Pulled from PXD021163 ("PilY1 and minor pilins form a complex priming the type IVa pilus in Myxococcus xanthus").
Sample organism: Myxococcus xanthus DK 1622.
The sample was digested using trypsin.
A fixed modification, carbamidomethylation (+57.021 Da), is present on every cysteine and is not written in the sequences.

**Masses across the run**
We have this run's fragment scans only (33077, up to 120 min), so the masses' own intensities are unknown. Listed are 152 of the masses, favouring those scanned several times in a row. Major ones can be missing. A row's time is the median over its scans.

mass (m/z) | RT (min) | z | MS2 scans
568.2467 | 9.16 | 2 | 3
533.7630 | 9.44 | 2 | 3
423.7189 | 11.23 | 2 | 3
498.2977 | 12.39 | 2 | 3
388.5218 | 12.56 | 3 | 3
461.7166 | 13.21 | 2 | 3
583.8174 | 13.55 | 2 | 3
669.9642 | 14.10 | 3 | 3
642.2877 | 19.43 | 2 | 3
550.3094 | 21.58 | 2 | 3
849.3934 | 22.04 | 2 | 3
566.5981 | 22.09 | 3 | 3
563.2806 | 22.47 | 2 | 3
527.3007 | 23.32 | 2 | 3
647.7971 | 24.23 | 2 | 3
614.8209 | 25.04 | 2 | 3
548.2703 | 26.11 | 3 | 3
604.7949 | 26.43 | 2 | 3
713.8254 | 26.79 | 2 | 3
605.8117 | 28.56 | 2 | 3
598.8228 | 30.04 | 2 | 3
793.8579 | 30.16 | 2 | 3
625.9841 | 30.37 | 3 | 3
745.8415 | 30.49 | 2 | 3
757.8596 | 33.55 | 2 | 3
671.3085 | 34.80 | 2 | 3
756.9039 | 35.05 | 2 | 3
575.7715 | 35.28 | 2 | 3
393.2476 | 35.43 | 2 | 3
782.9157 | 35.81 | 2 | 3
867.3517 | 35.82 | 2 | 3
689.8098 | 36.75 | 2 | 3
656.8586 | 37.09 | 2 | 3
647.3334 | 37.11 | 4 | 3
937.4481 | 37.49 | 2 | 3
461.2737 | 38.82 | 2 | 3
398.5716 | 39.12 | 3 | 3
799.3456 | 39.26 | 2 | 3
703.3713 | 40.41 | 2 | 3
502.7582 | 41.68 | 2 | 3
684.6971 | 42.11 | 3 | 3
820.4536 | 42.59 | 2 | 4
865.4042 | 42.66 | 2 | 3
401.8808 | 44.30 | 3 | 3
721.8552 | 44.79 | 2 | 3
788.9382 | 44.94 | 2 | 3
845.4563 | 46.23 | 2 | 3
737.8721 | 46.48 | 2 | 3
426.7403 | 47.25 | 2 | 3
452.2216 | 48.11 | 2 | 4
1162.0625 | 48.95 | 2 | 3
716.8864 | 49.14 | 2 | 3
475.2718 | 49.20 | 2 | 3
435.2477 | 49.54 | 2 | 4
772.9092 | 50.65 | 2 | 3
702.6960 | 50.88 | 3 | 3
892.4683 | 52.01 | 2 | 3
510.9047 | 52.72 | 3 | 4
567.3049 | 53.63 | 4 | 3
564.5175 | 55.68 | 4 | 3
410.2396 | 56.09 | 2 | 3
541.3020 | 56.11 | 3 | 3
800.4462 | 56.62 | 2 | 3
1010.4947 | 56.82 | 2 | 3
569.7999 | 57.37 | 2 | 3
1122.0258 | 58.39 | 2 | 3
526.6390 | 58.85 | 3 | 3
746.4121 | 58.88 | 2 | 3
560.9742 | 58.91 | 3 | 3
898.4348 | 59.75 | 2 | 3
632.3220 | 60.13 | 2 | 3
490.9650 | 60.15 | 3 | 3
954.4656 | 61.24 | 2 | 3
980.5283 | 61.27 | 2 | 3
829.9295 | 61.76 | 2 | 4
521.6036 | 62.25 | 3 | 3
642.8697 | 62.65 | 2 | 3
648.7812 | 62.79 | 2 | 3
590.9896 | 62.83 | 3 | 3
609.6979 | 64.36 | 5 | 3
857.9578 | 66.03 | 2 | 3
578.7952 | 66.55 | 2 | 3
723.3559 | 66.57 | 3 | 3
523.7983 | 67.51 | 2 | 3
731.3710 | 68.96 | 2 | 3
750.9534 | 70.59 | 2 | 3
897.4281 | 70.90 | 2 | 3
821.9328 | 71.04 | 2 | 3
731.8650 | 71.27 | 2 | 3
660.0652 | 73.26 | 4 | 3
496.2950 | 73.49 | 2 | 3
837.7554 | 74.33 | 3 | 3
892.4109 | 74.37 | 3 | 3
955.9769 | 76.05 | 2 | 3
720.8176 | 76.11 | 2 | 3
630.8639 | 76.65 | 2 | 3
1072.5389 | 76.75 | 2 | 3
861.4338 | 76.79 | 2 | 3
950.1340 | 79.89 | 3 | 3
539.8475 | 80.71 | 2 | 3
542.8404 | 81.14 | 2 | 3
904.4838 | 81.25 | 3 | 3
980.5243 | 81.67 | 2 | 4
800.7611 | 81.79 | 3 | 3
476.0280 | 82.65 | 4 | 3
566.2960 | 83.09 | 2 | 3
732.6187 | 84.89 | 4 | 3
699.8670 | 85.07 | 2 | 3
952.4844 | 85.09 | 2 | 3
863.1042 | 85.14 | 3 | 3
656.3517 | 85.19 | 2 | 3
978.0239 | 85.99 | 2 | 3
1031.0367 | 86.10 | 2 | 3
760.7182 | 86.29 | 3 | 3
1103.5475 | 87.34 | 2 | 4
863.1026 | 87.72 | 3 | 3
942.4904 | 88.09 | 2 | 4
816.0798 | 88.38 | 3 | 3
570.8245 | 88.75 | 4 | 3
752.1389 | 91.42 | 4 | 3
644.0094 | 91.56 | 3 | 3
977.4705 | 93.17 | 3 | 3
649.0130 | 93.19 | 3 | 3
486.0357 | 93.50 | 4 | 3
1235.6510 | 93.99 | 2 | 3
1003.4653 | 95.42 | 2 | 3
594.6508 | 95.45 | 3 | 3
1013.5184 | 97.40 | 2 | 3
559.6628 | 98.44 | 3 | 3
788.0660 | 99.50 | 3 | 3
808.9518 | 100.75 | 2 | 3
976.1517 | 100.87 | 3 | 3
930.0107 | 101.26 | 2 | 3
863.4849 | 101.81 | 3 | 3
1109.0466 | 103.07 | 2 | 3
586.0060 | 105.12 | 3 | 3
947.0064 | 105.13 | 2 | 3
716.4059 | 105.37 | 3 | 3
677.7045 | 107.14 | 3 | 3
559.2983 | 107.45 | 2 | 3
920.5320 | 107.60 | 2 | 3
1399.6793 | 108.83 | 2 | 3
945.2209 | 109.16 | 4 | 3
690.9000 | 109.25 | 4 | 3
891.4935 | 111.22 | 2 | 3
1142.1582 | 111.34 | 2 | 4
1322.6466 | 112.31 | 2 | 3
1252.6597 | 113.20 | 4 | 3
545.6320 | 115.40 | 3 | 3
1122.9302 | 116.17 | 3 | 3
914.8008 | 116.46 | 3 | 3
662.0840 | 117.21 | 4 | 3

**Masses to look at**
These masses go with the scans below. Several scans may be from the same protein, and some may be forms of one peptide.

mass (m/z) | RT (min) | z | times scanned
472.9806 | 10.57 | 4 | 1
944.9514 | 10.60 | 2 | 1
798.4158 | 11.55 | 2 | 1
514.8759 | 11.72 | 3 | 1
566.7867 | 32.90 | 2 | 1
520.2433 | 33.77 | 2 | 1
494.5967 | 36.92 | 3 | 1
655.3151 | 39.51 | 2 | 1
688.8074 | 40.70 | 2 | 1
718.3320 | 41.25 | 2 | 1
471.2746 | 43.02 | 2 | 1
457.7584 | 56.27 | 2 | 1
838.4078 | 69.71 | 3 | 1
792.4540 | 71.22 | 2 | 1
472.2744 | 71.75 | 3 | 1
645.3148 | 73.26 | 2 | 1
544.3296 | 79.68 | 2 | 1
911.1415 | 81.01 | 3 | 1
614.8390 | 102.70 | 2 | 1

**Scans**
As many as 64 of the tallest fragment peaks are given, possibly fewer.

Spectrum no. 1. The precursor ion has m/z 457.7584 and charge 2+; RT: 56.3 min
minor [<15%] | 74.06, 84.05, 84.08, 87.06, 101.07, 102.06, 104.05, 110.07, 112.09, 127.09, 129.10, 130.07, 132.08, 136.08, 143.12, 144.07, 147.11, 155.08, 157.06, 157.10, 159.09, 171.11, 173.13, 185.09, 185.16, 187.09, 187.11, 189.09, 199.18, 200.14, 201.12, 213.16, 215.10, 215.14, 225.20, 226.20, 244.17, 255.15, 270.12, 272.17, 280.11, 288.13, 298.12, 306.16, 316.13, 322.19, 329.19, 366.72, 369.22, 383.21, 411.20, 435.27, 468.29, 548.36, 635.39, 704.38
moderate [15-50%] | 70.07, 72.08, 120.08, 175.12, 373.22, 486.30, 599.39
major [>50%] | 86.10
Peak annotations:
- 175.12: y1
- 272.17: y2
- 373.22: y3
- 486.30: y4
- 599.39: y5
- 316.13: b2
- 255.15: y2-NH3
- 468.29: y4-H2O
- 298.12: b2-H2O
- 411.20: b3-H2O
- 102.06: a1
- 288.13: a2
- 215.14: internal-LT
- 70.07: imm. P
- 74.06: imm. T
- 84.05: imm. E-H2O
- 86.10: imm. L/I
- 112.09: imm. R-NH3
- 159.09: imm. W
Best hit: EWILTPR 99%
Protein: Penicillin-binding protein 1A (MXAN_5181, Q1D1Y9)

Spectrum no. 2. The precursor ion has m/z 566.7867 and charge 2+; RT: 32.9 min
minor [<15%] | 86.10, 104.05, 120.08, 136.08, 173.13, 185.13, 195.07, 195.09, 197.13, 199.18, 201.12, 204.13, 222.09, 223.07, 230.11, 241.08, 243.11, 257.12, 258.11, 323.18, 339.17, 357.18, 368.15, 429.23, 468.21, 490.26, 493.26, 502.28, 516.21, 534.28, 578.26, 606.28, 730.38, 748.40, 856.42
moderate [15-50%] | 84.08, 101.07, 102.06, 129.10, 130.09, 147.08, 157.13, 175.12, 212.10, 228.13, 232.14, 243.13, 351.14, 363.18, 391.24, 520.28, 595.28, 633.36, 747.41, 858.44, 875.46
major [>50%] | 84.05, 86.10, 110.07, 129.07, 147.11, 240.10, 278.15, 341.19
Peak annotations:
- 147.11: y1
- 278.15: y2
- 391.24: y3
- 520.28: y4
- 633.36: y5
- 747.41: y6
- 875.46: y7
- 258.11: b2
- 129.10: y1-H2O
- 130.09: y1-NH3
- 730.38: y6-NH3
- 858.44: y7-NH3
- 429.23: y7-H2O^2
- 493.26: y8-H2O^2
- 240.10: b2-H2O
- 241.08: b2-NH3
- 368.15: b3-H2O
- 595.28: b5-H2O
- 102.06: a1
- 230.11: a2
- 228.13: internal-NL
- 243.11: internal-QN
- 243.13: internal-LE
- 257.12: internal-QQ
- 339.17: internal-NLE-H2O
- 357.18: internal-NLE
- 84.05: imm. E-H2O
- 84.08: imm. K-NH3
- 86.10: imm. L/I
- 101.07: imm. Q
- 104.05: imm. M
Best hit: EQQNLEIMK 99%
Protein: Membrane protein insertase YidC (yidC, Q1CVG1)

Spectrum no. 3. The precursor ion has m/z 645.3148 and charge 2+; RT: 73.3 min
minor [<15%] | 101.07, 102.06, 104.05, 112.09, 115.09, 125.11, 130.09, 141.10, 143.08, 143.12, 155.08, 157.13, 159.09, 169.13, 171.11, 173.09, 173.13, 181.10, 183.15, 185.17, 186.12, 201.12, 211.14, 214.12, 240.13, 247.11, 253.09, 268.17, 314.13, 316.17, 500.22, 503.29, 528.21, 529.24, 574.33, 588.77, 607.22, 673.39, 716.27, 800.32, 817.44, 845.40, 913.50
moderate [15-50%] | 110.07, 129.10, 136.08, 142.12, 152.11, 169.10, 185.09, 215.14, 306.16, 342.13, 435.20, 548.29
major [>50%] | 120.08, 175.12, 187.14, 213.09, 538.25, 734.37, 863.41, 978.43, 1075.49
Peak annotations:
- 175.12: y1
- 306.16: y2
- 435.20: y3
- 548.29: y4
- 734.37: y5
- 863.41: y6
- 978.43: y7
- 1075.49: y8
- 538.25: y8^2
- 588.77: y9^2
- 215.14: b2
- 845.40: y6-H2O
- 529.24: y8-H2O^2
- 187.14: a2
- 185.09: internal-PD-CO
- 213.09: internal-PD
- 314.13: internal-TPD
- 342.13: internal-PDE
- 528.21: internal-PDEW
- 102.06: imm. E
- 104.05: imm. M
- 112.09: imm. R-NH3
- 159.09: imm. W
Best hit: LTPDEWLEMR 99%
Protein: Response regulator (MXAN_4232, Q1D4L6)

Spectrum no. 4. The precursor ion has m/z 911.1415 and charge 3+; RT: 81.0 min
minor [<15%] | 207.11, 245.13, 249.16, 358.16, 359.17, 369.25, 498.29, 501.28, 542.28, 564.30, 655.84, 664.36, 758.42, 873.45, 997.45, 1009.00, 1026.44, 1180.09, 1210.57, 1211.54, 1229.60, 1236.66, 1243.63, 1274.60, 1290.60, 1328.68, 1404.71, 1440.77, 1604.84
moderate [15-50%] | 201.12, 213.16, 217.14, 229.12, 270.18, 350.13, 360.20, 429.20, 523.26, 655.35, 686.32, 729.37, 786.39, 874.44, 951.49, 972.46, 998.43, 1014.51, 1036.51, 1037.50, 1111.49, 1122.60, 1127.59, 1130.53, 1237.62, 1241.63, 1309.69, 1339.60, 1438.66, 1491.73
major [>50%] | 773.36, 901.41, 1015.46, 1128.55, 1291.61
Peak annotations:
- 360.20: y3
- 523.26: y4
- 686.32: y5
- 773.36: y6
- 901.41: y7
- 1015.46: y8
- 1128.55: y9
- 1291.61: y10
- 1404.71: y11
- 1491.73: y12
- 229.12: b2
- 358.16: b3
- 429.20: b4
- 542.28: b5
- 1014.51: b9
- 1127.59: b10
- 564.30: b10^2
- 664.36: b12^2
- 997.45: y8-H2O
- 998.43: y8-NH3
- 1274.60: y10-NH3
- 1243.63: y21-NH3^2
- 1309.69: b12-H2O
- 655.35: b12-H2O^2
- 655.84: b12-NH3^2
- 201.12: a2
Best hit: VEEALTKDQILSLYINQSYYGQR 90%
Protein: Penicillin-binding protein 1A (MXAN_5181, Q1D1Y9)

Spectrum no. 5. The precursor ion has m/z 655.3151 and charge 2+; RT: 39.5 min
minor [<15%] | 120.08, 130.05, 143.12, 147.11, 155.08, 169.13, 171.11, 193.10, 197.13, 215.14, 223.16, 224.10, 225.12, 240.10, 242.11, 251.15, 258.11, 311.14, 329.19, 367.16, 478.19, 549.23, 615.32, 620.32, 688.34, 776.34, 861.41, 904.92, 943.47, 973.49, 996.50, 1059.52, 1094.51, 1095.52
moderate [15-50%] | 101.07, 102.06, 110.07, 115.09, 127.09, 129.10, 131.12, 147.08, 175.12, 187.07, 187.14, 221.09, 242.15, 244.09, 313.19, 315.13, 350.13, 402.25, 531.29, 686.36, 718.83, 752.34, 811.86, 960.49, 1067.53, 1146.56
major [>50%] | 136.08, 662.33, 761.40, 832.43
Peak annotations:
- 175.12: y1
- 402.25: y4
- 531.29: y5
- 662.33: y6
- 761.40: y7
- 832.43: y8
- 960.49: y9
- 1146.56: y11
- 221.09: b2
- 350.13: b3
- 478.19: b4
- 549.23: b5
- 943.47: y9-NH3
- 193.10: a2
- 143.12: internal-AV-CO
- 171.11: internal-AV
- 187.07: internal-GE
- 240.10: internal-EQ-H2O
- 244.09: internal-EGG
- 258.11: internal-EQ
- 315.13: internal-GEQ
- 101.07: imm. Q
- 102.06: imm. E
- 136.08: imm. Y
Best hit: YGEQAVMEGGLR 99%
Protein: Penicillin-binding protein 1A (MXAN_5181, Q1D1Y9)

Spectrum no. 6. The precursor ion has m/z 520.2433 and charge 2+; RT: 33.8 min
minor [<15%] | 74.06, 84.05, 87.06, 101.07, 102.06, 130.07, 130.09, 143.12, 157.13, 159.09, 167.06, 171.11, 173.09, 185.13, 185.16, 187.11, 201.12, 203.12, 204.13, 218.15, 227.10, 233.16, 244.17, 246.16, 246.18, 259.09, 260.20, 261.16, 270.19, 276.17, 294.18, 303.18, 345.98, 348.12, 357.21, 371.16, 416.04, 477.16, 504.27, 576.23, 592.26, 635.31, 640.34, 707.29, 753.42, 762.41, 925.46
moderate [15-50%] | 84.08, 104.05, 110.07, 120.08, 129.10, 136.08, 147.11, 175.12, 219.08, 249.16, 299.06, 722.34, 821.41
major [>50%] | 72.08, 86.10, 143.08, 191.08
Peak annotations:
- 147.11: y1
- 246.18: y2
- 504.27: y4
- 635.31: y5
- 722.34: y6
- 821.41: y7
- 219.08: b2
- 129.10: y1-H2O
- 130.09: y1-NH3
- 357.21: y3-H2O
- 191.08: a2
- 348.12: internal-SME
- 477.16: internal-SMEE
- 72.08: imm. V
- 84.05: imm. E-H2O
- 84.08: imm. K-NH3
- 102.06: imm. E
- 104.05: imm. M
Best hit: SMVSMEEVK 99%
Protein: Membrane protein insertase YidC (yidC, Q1CVG1)
Another precursor seems to contribute: RIPGTDIVDNSDTR/3 at m/z 520.27, with y1 175.12, b2 270.19, y2 276.17, y5 592.26, b6 640.34, y6 707.29, b7 753.42

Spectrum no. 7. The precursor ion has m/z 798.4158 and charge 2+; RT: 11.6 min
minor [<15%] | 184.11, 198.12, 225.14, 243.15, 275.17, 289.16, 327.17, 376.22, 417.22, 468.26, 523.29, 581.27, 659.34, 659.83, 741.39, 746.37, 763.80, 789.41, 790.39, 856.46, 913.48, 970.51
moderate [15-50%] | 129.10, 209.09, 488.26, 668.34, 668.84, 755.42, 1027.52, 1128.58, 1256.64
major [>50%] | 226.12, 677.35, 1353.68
Peak annotations:
- 289.16: y3
- 417.22: y5
- 488.26: y6
- 755.42: y9
- 856.46: y10
- 913.48: y11
- 970.51: y12
- 1027.52: y13
- 1128.58: y14
- 1256.64: y15
- 1353.68: y16
- 677.35: y16^2
- 741.39: y17^2
- 243.15: b2
- 468.26: b4
- 668.34: y16-H2O^2
- 668.84: y16-NH3^2
- 225.14: b2-H2O
- 226.12: b2-NH3
- 789.41: precursor-H2O^2
- 327.17: internal-PQT
Best hit: NKPQTGGGTPAVAGAGGR 99%
Protein: Membrane protein insertase YidC (yidC, Q1CVG1)

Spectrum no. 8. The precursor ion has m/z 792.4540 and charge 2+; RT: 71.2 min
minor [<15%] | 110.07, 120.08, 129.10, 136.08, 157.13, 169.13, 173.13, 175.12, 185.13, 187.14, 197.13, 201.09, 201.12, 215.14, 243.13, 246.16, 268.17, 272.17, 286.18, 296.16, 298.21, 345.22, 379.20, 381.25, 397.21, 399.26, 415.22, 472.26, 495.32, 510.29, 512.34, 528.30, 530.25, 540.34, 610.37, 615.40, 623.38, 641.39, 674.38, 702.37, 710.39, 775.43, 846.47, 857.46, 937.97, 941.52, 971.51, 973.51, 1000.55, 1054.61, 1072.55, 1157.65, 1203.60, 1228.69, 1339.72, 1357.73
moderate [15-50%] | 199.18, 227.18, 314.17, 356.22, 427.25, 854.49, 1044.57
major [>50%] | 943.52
Peak annotations:
- 175.12: y1
- 246.16: y2
- 345.22: y3
- 674.38: y6
- 775.43: y7
- 846.47: y8
- 943.52: y9
- 472.26: y9^2
- 1044.57: y10
- 1157.65: y11
- 1228.69: y12
- 1357.73: y13
- 227.18: b2
- 356.22: b3
- 427.25: b4
- 540.34: b5
- 641.39: b6
- 415.22: y8-NH3^2
- 1339.72: y13-H2O
- 623.38: b6-H2O
- 199.18: a2
- 399.26: a4
- 512.34: a5
- 157.13: internal-AL-CO
- 185.13: internal-AL
- 187.14: internal-LT-CO
- 197.13: internal-LT-H2O
- 201.09: internal-EA
- 215.14: internal-LT
- 243.13: internal-IE
- 268.17: internal-ALT-H2O
- 286.18: internal-ALT
- 296.16: internal-IEA-H2O
- 314.17: internal-IEA
Best hit: LIEALTPATTIDVAR 99%
Protein: Penicillin-binding protein 1A (MXAN_5181, Q1D1Y9)

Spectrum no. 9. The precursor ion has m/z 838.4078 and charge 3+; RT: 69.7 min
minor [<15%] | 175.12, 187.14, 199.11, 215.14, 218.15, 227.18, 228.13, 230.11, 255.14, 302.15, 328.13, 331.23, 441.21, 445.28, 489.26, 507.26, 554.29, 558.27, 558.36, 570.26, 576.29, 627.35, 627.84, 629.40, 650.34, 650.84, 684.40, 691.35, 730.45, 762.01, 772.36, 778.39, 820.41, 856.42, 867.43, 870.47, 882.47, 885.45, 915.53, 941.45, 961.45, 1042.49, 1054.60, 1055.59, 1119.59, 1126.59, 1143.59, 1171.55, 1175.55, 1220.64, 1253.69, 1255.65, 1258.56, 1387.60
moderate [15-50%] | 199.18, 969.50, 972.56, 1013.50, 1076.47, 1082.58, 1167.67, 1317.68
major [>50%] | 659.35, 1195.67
Peak annotations:
- 255.14: y2
- 441.21: y4
- 554.29: y5
- 691.35: y6
- 778.39: y7
- 941.45: y8
- 1042.49: y9
- 1171.55: y10
- 1258.56: y11
- 1387.60: y12
- 570.26: b5
- 772.36: b7
- 885.45: b8
- 1013.50: b9
- 507.26: b9^2
- 1126.59: b10
- 1255.65: b11
- 867.43: b8-H2O
Best hit: FGIDHTTIQIESETYSHLGEVH 90%
Protein: Cation efflux family protein (MXAN_3382, Q1D6Z4)

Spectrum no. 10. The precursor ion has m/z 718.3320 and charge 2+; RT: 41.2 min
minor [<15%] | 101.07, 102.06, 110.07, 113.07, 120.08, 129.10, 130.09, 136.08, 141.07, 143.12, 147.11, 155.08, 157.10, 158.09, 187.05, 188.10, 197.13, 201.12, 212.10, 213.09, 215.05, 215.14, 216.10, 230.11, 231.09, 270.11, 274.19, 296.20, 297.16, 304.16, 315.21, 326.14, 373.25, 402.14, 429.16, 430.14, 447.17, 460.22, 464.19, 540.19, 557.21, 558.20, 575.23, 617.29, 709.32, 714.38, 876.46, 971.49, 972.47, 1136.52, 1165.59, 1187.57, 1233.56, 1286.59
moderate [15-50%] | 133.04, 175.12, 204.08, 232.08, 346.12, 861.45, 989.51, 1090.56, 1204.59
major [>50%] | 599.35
Peak annotations:
- 175.12: y1
- 274.19: y2
- 373.25: y3
- 599.35: y5
- 714.38: y6
- 861.45: y7
- 989.51: y8
- 1090.56: y9
- 1204.59: y10
- 232.08: b2
- 346.12: b3
- 447.17: b4
- 575.23: b5
- 158.09: y1-NH3
- 971.49: y8-H2O
- 972.47: y8-NH3
- 1187.57: y10-NH3
- 429.16: b4-H2O
- 430.14: b4-NH3
- 557.21: b5-H2O
- 558.20: b5-NH3
- 133.04: a1
- 204.08: a2
- 709.32: precursor-H2O^2
- 188.10: internal-NT-CO
- 212.10: internal-TQ-H2O
- 213.09: internal-DP
- 216.10: internal-NT
- 230.11: internal-TQ
- 101.07: imm. Q
- 102.06: imm. E
- 120.08: imm. F
Best hit: CANTQFDPEVVR 90%
Protein: Response regulator (MXAN_4232, Q1D4L6)

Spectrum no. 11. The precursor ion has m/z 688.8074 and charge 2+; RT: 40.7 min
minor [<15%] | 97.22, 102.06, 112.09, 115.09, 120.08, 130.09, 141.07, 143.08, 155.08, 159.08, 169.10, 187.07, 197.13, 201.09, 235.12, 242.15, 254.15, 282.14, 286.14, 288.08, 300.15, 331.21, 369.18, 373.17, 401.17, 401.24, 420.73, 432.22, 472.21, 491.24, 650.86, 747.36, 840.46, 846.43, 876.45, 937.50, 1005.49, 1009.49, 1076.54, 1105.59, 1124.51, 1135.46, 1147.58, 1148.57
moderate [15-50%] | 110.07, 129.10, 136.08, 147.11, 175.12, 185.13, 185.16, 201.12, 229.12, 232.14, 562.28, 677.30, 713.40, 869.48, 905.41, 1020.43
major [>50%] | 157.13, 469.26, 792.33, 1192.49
Peak annotations:
- 175.12: y1
- 232.14: y2
- 331.21: y3
- 491.24: y4
- 562.28: y5
- 677.30: y6
- 792.33: y7
- 905.41: y8
- 1020.43: y9
- 1135.46: y10
- 1192.49: y11
- 185.13: b2
- 242.15: b3
- 472.21: b5
- 157.13: a2
- 159.08: internal-DA-CO
- 187.07: internal-DA
- 286.14: internal-LGD
- 288.08: internal-GDD
- 112.09: imm. R-NH3
Best hit: ALGDDLDDACVGR 99%
Protein: DUF2378 family protein (MXAN_7253, Q1CW57)
Another precursor seems to contribute: EVAAEYPQIEAR/2 at m/z 688.35, with b2 229.12, b3 300.15, y6 713.40, y9 1076.54, y10 1147.58

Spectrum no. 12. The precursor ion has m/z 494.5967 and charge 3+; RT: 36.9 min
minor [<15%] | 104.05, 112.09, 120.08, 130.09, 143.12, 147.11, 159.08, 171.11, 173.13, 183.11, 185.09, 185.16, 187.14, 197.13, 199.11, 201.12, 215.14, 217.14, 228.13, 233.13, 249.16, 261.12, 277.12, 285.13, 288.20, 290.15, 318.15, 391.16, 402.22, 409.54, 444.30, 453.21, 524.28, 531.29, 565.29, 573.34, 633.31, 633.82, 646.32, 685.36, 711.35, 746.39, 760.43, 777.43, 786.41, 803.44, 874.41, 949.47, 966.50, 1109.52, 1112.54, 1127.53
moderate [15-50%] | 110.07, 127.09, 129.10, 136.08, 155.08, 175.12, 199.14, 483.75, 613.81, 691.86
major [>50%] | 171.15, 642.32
Peak annotations:
- 175.12: y1
- 444.30: y3
- 573.34: y4
- 803.44: y6
- 402.22: y6^2
- 966.50: y7
- 483.75: y7^2
- 565.29: y8^2
- 613.81: y9^2
- 409.54: y9^3
- 642.32: y10^2
- 691.86: y11^2
- 199.14: b2
- 685.36: y5-NH3
- 786.41: y6-NH3
- 949.47: y7-NH3
- 1112.54: y8-NH3
- 633.31: y10-H2O^2
- 171.15: a2
- 127.09: internal-GP-CO
- 155.08: internal-GP
- 233.13: internal-PY-CO
- 261.12: internal-PY
- 318.15: internal-GPY
- 112.09: imm. R-NH3
- 136.08: imm. Y
- 633.82: y10-H2O^2+i
Best hit: VVGPYYTEEIRR 99%
Protein: Penicillin-binding protein 1A (MXAN_5181, Q1D1Y9)

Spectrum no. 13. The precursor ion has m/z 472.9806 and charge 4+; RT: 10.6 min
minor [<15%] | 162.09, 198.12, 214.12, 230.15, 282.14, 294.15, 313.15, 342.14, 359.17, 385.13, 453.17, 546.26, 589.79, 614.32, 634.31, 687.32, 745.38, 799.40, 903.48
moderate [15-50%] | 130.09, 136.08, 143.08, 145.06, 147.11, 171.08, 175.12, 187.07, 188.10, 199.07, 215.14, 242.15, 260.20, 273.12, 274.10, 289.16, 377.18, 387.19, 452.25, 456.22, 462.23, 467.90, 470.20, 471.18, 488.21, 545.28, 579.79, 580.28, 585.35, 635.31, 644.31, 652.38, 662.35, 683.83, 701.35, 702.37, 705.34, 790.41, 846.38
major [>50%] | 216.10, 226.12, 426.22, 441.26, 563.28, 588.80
Peak annotations:
- 175.12: y1
- 289.16: y2
- 426.22: y3
- 563.28: y4
- 282.14: y4^2
- 662.35: y5
- 790.41: y6
- 452.25: y7^2
- 545.28: y9^2
- 588.80: y10^2
- 701.35: y12^2
- 467.90: y12^3
- 216.10: b2
- 488.21: b5
- 387.19: y6-NH3^2
- 579.79: y10-H2O^2
- 580.28: y10-NH3^2
- 644.31: y11-NH3^2
- 199.07: b2-NH3
- 342.14: b4-H2O
- 470.20: b5-H2O
- 471.18: b5-NH3
- 188.10: a2
- 145.06: internal-SG
- 187.07: internal-GE
- 198.12: internal-QP-CO
- 226.12: internal-QP
- 242.15: internal-LQ
- 273.12: internal-SGQ
- 274.10: internal-SGE
- 313.15: internal-PQS
Best hit: NTSGQPQSGELQVHHNR 99%
Protein: Membrane protein insertase YidC (yidC, Q1CVG1)

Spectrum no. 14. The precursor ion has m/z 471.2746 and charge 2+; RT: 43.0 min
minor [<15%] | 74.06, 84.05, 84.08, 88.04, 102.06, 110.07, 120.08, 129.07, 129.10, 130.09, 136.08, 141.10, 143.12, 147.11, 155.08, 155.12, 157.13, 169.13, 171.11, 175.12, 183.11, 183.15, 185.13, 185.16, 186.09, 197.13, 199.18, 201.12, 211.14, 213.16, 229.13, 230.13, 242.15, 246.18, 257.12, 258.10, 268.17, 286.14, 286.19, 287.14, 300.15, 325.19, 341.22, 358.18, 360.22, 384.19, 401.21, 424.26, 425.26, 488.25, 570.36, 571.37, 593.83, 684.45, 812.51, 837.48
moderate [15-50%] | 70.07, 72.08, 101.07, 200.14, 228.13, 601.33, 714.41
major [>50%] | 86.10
Peak annotations:
- 175.12: y1
- 401.21: y3
- 488.25: y4
- 601.33: y5
- 714.41: y6
- 228.13: b2
- 341.22: b3
- 384.19: y3-NH3
- 200.14: a2
- 183.11: internal-LS-H2O
- 201.12: internal-LS
- 70.07: imm. P
- 84.05: imm. E-H2O
- 86.10: imm. L/I
- 102.06: imm. E
Best hit: NLLLSPER 98%
Protein: Penicillin-binding protein 1A (MXAN_5181, Q1D1Y9)
Another precursor seems to contribute: GAGALPLNVK/2 at m/z 470.28, with b2 129.07, y1 147.11, b3 186.09, y2 246.18, b4 257.12, y3 360.22, y5 570.36

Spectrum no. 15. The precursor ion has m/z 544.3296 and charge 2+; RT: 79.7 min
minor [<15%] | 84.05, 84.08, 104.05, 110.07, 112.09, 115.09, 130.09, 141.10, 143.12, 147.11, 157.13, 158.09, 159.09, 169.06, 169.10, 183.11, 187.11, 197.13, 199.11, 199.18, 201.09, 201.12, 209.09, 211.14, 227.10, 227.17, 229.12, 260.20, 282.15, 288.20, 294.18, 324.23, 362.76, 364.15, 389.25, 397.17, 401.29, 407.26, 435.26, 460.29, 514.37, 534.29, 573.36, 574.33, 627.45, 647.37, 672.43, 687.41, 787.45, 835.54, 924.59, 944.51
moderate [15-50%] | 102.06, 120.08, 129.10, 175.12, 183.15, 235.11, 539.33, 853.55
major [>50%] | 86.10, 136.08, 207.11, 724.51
Peak annotations:
- 175.12: y1
- 288.20: y2
- 401.29: y3
- 514.37: y4
- 627.45: y5
- 724.51: y6
- 362.76: y6^2
- 853.55: y7
- 924.59: y8
- 235.11: b2
- 364.15: b3
- 158.09: y1-NH3
- 835.54: y7-H2O
- 207.11: a2
- 199.11: internal-EP-CO
- 199.18: internal-LL-CO
- 201.09: internal-AE
- 209.09: internal-EP-H2O
- 227.10: internal-EP
- 227.17: internal-LL
- 324.23: internal-PLL
- 84.05: imm. E-H2O
- 86.10: imm. L/I
- 102.06: imm. E
- 112.09: imm. R-NH3
- 136.08: imm. Y
Best hit: YAEPLLLLR 99%
Protein: Penicillin-binding protein 1A (MXAN_5181, Q1D1Y9)
Another precursor seems to contribute: LPPPELPAELNATLR/3 at m/z 544.31, with b2 211.14, y3 389.25, y4 460.29, b5 534.29, y5 574.33, y6 687.41, b9 944.51

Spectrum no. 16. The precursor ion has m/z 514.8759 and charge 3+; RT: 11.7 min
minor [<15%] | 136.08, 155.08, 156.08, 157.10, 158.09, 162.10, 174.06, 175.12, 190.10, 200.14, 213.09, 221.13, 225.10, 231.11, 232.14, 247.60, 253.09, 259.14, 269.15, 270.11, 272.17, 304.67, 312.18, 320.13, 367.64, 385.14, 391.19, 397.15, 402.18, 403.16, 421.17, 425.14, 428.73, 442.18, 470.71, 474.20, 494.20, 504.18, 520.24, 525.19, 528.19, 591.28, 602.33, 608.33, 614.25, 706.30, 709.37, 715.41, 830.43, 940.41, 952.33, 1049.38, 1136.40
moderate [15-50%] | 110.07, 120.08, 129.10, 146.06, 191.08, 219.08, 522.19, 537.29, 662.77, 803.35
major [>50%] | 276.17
Peak annotations:
- 175.12: y1
- 276.17: y2
- 391.19: y3
- 591.28: y5
- 706.30: y6
- 803.35: y7
- 402.18: y7^2
- 940.41: y8
- 470.71: y8^2
- 614.25: y11^2
- 662.77: y12^2
- 442.18: y12^3
- 219.08: b2
- 158.09: y1-NH3
- 259.14: y2-NH3
- 191.08: a2
- 155.08: internal-PG
- 213.09: internal-PD
- 225.10: internal-DH-CO
- 253.09: internal-DH
- 270.11: internal-PGD
- 385.14: internal-PGDD
- 425.14: internal-GDDH
- 522.19: internal-PGDDH
- 528.19: internal-PDAED
- 110.07: imm. H
Best hit: MSPGDDHPDAEDTR 99%
Protein: Membrane protein insertase YidC (yidC, Q1CVG1)

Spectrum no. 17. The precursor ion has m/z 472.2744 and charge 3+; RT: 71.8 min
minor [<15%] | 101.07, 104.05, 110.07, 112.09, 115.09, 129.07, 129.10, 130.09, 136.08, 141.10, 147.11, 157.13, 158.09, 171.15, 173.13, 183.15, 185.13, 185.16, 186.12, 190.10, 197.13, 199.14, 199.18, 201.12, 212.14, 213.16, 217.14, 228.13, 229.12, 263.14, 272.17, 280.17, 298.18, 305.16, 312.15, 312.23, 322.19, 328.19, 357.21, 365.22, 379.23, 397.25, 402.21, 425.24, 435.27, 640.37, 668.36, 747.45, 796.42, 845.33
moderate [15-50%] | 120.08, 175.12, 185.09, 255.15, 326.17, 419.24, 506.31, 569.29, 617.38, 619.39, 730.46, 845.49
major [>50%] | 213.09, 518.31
Peak annotations:
- 175.12: y1
- 322.19: y2
- 435.27: y3
- 506.31: y4
- 619.39: y5
- 747.45: y6
- 357.21: b3
- 569.29: b5
- 668.36: b6
- 796.42: b7
- 158.09: y1-NH3
- 305.16: y2-NH3
- 326.17: b6-NH3^2
- 640.37: a6
- 312.15: internal-PDV
- 101.07: imm. Q
- 112.09: imm. R-NH3
- 120.08: imm. F
Best hit: KLDPDVQLALFR 99%
Protein: histidine kinase (MXAN_4071, Q1D524)

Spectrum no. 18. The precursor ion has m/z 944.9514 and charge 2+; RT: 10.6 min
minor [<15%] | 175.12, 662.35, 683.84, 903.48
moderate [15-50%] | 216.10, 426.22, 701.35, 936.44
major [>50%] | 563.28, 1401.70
The same neutral mass as scan 13, in a different charge state and at about the same time. Recurring here: scan 13's b2, y1, y3, y4, y5 and y12^2.
Peak annotations:
- 175.12: y1
- 426.22: y3
- 563.28: y4
- 662.35: y5
- 1401.70: y12
- 701.35: y12^2
- 216.10: b2
- 936.44: precursor-NH3^2
Best hit: NTSGQPQSGELQVHHNR 90%
Protein: Membrane protein insertase YidC (yidC, Q1CVG1)

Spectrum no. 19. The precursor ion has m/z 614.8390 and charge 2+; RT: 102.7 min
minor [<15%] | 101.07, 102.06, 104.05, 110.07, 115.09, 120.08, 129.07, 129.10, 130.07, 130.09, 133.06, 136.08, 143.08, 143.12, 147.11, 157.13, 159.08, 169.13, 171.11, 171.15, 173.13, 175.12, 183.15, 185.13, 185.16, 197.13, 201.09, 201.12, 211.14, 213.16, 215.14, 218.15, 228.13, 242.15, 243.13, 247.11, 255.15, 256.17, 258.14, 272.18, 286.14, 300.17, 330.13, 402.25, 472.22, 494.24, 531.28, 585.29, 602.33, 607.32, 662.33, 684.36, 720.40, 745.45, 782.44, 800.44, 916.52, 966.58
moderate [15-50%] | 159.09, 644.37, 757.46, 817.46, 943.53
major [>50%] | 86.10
Peak annotations:
- 175.12: y1
- 402.25: y3
- 644.37: y5
- 757.46: y6
- 943.53: y7
- 286.14: b3
- 472.22: b4
- 258.14: a3
- 143.12: internal-GL-CO
- 171.11: internal-GL
- 215.14: internal-LE-CO
- 228.13: internal-NL
- 243.13: internal-LE
- 272.18: internal-LW-CO
- 300.17: internal-LW
- 86.10: imm. L/I
- 102.06: imm. E
- 159.09: imm. W
Best hit: DGLWLLENLR 99%
Protein: Response regulator (MXAN_4232, Q1D4L6)
Another precursor seems to contribute: AALVAEELQVPLLTMSR/3 at m/z 614.35, with b2 143.08, b3 256.17, y4 494.24, y5 607.32, b7 684.36, y6 720.40, y7 817.46, y8 916.52

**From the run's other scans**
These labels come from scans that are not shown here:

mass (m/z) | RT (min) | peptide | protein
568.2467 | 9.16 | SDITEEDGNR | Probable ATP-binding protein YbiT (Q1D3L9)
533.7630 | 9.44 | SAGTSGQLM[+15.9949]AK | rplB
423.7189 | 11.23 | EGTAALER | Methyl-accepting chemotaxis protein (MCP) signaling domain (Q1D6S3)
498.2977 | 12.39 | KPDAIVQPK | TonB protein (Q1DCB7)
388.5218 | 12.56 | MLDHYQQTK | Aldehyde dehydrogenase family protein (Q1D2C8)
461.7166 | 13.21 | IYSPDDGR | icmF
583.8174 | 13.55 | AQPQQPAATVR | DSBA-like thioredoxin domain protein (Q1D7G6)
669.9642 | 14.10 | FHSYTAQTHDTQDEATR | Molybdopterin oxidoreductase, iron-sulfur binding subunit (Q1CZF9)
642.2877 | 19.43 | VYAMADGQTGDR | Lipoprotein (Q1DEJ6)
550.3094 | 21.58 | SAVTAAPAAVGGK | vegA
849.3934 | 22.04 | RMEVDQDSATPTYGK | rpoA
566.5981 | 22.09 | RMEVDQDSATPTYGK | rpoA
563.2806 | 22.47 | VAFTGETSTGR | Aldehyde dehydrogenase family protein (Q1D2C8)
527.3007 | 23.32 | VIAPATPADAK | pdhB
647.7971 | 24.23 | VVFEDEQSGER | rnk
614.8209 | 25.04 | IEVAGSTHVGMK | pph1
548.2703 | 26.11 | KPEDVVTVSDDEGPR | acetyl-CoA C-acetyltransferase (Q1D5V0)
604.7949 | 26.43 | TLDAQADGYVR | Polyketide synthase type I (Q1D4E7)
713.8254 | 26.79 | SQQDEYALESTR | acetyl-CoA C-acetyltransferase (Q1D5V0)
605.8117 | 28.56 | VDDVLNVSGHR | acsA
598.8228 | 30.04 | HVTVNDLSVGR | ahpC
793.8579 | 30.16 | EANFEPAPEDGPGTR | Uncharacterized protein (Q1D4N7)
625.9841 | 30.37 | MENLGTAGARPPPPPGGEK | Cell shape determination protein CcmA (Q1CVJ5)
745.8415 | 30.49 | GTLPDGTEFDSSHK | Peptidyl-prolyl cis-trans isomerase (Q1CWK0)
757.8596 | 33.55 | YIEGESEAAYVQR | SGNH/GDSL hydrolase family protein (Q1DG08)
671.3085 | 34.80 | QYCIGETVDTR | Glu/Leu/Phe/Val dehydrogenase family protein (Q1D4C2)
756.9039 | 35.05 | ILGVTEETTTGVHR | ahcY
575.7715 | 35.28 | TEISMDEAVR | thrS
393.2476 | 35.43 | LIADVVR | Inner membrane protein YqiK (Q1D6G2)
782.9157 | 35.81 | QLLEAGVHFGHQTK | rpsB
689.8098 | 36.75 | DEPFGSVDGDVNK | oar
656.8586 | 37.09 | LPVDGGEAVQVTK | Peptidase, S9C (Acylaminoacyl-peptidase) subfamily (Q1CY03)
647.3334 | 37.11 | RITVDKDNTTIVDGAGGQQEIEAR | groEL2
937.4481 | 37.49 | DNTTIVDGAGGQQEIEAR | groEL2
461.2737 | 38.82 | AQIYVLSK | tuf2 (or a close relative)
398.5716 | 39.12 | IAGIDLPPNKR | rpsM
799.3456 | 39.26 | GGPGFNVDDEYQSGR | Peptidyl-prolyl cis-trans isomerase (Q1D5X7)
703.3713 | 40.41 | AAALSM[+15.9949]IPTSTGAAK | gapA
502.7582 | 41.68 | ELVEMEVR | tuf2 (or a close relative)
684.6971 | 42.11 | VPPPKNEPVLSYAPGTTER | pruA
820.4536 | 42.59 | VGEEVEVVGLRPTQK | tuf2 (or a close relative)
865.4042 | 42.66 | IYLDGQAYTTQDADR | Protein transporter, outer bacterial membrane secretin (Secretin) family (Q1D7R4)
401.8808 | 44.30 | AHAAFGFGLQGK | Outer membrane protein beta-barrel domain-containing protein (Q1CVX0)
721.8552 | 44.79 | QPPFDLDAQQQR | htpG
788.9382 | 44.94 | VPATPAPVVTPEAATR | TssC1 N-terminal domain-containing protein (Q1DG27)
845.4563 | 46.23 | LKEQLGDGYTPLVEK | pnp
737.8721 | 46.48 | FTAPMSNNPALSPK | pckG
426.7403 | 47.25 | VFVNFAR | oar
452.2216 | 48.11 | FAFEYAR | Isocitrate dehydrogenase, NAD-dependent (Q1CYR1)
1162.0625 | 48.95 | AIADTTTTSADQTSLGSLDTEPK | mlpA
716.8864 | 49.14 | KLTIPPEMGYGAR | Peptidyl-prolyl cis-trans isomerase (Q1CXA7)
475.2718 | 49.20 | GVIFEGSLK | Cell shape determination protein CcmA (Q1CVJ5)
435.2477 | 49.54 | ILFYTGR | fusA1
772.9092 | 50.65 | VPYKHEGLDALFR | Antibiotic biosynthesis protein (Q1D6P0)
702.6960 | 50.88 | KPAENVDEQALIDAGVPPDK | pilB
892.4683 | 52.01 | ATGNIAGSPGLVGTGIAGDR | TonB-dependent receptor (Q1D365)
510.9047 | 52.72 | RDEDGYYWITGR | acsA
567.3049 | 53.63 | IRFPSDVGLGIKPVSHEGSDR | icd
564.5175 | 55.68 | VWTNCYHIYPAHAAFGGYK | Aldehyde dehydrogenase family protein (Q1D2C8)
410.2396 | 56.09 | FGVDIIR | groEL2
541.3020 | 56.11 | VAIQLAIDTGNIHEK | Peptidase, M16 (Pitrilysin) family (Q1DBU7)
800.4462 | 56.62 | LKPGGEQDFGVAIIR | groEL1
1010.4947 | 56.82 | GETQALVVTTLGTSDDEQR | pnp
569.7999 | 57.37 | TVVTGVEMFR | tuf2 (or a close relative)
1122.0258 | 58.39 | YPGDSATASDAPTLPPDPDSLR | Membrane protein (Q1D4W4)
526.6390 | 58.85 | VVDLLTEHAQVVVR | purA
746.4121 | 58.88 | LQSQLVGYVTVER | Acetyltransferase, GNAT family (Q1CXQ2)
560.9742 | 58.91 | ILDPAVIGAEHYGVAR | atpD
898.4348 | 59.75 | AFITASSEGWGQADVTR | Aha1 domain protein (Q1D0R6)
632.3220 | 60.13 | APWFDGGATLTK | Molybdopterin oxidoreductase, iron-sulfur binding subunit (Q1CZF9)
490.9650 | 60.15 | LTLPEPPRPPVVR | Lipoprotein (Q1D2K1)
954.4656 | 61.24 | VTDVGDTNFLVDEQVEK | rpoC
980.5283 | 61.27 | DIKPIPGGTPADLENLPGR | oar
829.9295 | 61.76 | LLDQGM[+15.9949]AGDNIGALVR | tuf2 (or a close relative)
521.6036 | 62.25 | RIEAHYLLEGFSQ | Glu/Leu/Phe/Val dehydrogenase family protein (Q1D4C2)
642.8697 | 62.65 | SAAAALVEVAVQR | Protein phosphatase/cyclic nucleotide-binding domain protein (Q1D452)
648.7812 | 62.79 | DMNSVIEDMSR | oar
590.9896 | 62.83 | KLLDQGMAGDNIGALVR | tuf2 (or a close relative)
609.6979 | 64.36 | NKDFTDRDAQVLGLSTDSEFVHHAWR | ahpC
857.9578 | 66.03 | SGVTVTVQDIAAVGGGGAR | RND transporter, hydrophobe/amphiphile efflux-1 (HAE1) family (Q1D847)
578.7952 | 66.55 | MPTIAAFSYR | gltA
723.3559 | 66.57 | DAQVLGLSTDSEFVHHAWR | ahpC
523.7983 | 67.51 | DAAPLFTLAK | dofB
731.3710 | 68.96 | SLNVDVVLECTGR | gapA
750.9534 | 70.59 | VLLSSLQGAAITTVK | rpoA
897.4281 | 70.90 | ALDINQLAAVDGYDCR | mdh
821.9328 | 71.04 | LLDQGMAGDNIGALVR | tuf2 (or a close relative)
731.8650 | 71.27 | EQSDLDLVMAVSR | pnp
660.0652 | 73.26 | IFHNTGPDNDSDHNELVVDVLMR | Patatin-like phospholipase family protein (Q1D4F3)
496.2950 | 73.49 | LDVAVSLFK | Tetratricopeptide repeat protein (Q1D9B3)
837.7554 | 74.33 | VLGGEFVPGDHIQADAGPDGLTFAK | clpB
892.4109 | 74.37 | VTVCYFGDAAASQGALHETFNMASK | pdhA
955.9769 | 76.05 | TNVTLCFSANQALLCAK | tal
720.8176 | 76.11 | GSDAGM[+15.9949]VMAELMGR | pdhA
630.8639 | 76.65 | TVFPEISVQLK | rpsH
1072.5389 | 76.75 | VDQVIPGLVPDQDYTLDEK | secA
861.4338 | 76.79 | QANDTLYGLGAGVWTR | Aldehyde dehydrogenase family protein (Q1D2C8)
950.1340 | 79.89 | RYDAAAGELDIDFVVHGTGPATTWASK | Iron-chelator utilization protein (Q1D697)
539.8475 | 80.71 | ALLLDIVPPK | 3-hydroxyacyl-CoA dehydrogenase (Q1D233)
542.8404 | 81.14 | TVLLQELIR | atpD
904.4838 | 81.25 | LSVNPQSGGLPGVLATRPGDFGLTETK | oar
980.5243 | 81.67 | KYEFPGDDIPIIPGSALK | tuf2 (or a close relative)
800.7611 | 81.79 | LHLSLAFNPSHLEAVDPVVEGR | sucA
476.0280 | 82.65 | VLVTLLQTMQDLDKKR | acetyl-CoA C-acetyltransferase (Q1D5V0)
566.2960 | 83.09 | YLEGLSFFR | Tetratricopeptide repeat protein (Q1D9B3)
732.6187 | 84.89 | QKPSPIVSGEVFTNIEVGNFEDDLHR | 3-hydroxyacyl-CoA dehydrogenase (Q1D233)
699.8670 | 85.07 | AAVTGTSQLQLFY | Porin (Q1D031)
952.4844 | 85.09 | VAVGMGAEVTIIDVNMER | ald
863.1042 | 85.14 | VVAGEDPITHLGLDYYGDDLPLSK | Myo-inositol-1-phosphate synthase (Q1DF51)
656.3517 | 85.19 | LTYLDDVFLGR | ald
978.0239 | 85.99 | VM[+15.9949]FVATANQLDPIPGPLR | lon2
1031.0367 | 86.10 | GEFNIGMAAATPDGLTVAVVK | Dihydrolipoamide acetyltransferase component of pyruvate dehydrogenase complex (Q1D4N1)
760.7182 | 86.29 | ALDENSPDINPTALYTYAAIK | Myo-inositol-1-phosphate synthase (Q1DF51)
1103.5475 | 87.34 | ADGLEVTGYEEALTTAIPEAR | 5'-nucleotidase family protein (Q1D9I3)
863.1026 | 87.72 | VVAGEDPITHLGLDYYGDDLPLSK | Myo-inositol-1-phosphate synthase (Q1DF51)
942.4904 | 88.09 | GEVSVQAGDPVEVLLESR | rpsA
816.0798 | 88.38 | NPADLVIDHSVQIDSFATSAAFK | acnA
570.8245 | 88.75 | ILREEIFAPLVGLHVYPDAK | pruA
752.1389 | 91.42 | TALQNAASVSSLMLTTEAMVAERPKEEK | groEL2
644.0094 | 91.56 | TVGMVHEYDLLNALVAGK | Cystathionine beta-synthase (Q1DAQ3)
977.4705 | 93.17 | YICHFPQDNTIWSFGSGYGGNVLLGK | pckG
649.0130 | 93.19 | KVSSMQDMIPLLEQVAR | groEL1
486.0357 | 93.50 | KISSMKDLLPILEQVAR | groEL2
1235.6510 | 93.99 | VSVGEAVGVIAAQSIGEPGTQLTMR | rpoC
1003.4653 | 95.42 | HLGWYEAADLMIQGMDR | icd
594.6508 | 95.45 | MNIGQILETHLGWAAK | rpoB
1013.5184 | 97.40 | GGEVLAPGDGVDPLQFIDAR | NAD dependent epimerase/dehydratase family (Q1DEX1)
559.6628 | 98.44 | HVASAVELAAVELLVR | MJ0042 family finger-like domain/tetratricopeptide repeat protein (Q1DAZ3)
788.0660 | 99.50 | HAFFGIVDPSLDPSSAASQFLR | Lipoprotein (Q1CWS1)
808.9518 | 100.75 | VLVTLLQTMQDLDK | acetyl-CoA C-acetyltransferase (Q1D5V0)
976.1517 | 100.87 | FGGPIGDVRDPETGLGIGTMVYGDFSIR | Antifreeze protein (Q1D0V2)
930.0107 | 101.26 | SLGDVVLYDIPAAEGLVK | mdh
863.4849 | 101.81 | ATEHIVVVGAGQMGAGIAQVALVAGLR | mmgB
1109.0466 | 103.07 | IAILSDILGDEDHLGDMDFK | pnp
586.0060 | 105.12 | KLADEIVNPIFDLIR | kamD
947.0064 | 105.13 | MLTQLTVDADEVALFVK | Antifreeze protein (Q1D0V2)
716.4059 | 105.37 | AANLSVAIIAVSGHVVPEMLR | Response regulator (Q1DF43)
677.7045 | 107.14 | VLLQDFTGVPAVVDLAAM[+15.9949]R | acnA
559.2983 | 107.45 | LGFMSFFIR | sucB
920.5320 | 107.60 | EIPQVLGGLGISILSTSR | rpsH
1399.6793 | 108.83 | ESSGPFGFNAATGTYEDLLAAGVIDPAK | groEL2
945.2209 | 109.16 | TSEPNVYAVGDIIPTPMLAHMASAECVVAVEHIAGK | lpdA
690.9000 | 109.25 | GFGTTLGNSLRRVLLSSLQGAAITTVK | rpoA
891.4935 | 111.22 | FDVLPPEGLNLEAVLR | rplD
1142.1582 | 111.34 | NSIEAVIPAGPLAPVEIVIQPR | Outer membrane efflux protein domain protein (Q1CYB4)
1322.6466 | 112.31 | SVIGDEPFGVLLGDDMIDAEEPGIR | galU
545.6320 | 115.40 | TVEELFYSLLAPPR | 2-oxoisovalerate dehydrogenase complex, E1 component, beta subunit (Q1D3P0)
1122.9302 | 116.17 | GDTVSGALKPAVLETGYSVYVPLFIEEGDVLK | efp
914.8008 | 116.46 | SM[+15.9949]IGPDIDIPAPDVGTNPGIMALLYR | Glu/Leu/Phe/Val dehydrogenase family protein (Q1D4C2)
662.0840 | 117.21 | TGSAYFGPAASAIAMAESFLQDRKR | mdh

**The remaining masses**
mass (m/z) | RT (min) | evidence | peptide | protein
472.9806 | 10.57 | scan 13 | NTSGQPQSGELQVHHNR | yidC
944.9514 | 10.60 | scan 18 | NTSGQPQSGELQVHHNR | yidC
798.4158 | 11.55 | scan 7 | NKPQTGGGTPAVAGAGGR | yidC
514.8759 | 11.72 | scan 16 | MSPGDDHPDAEDTR | yidC
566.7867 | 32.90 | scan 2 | EQQNLEIMK | yidC
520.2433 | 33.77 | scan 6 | SMVSMEEVK | yidC
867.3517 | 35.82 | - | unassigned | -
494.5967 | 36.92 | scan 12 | VVGPYYTEEIRR | Penicillin-binding protein 1A (Q1D1Y9)
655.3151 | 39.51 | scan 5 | YGEQAVMEGGLR | Penicillin-binding protein 1A (Q1D1Y9)
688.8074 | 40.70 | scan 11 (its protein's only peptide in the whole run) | ALGDDLDDACVGR | DUF2378 family protein (Q1CW57) (rests on one peptide)
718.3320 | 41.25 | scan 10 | CANTQFDPEVVR | Response regulator (Q1D4L6)
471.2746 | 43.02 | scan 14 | NLLLSPER | Penicillin-binding protein 1A (Q1D1Y9)
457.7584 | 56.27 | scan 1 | EWILTPR | Penicillin-binding protein 1A (Q1D1Y9)
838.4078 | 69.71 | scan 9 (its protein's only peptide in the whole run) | FGIDHTTIQIESETYSHLGEVH | Cation efflux family protein (Q1D6Z4) (rests on one peptide)
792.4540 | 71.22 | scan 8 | LIEALTPATTIDVAR | Penicillin-binding protein 1A (Q1D1Y9)
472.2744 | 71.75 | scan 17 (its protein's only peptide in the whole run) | KLDPDVQLALFR | histidine kinase (Q1D524) (rests on one peptide)
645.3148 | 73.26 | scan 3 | LTPDEWLEMR | Response regulator (Q1D4L6)
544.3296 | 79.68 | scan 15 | YAEPLLLLR | Penicillin-binding protein 1A (Q1D1Y9)
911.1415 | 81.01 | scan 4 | VEEALTKDQILSLYINQSYYGQR | Penicillin-binding protein 1A (Q1D1Y9)
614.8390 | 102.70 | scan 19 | DGLWLLENLR | Response regulator (Q1D4L6)
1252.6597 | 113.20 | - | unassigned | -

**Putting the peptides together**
- Scans 1, 4, 5, 8, 12, 14 and 15: 7 peptides of Penicillin-binding protein 1A (MXAN_5181, Q1D1Y9). These scans cover residues 116-123, 131-160, 245-256, 262-273, 593-607 and 646-654 of its 832 residues.
- Scans 2, 6, 7, 13, 16 and 18: 5 peptides of Membrane protein insertase YidC (yidC, Q1CVG1). These scans cover residues 215-231, 264-277, 421-429, 447-455 and 584-601 of its 603 residues.
- Scans 3, 10 and 19: 3 peptides of Response regulator (MXAN_4232, Q1D4L6). These scans cover residues 66-75, 233-242 and 324-335 of its 411 residues.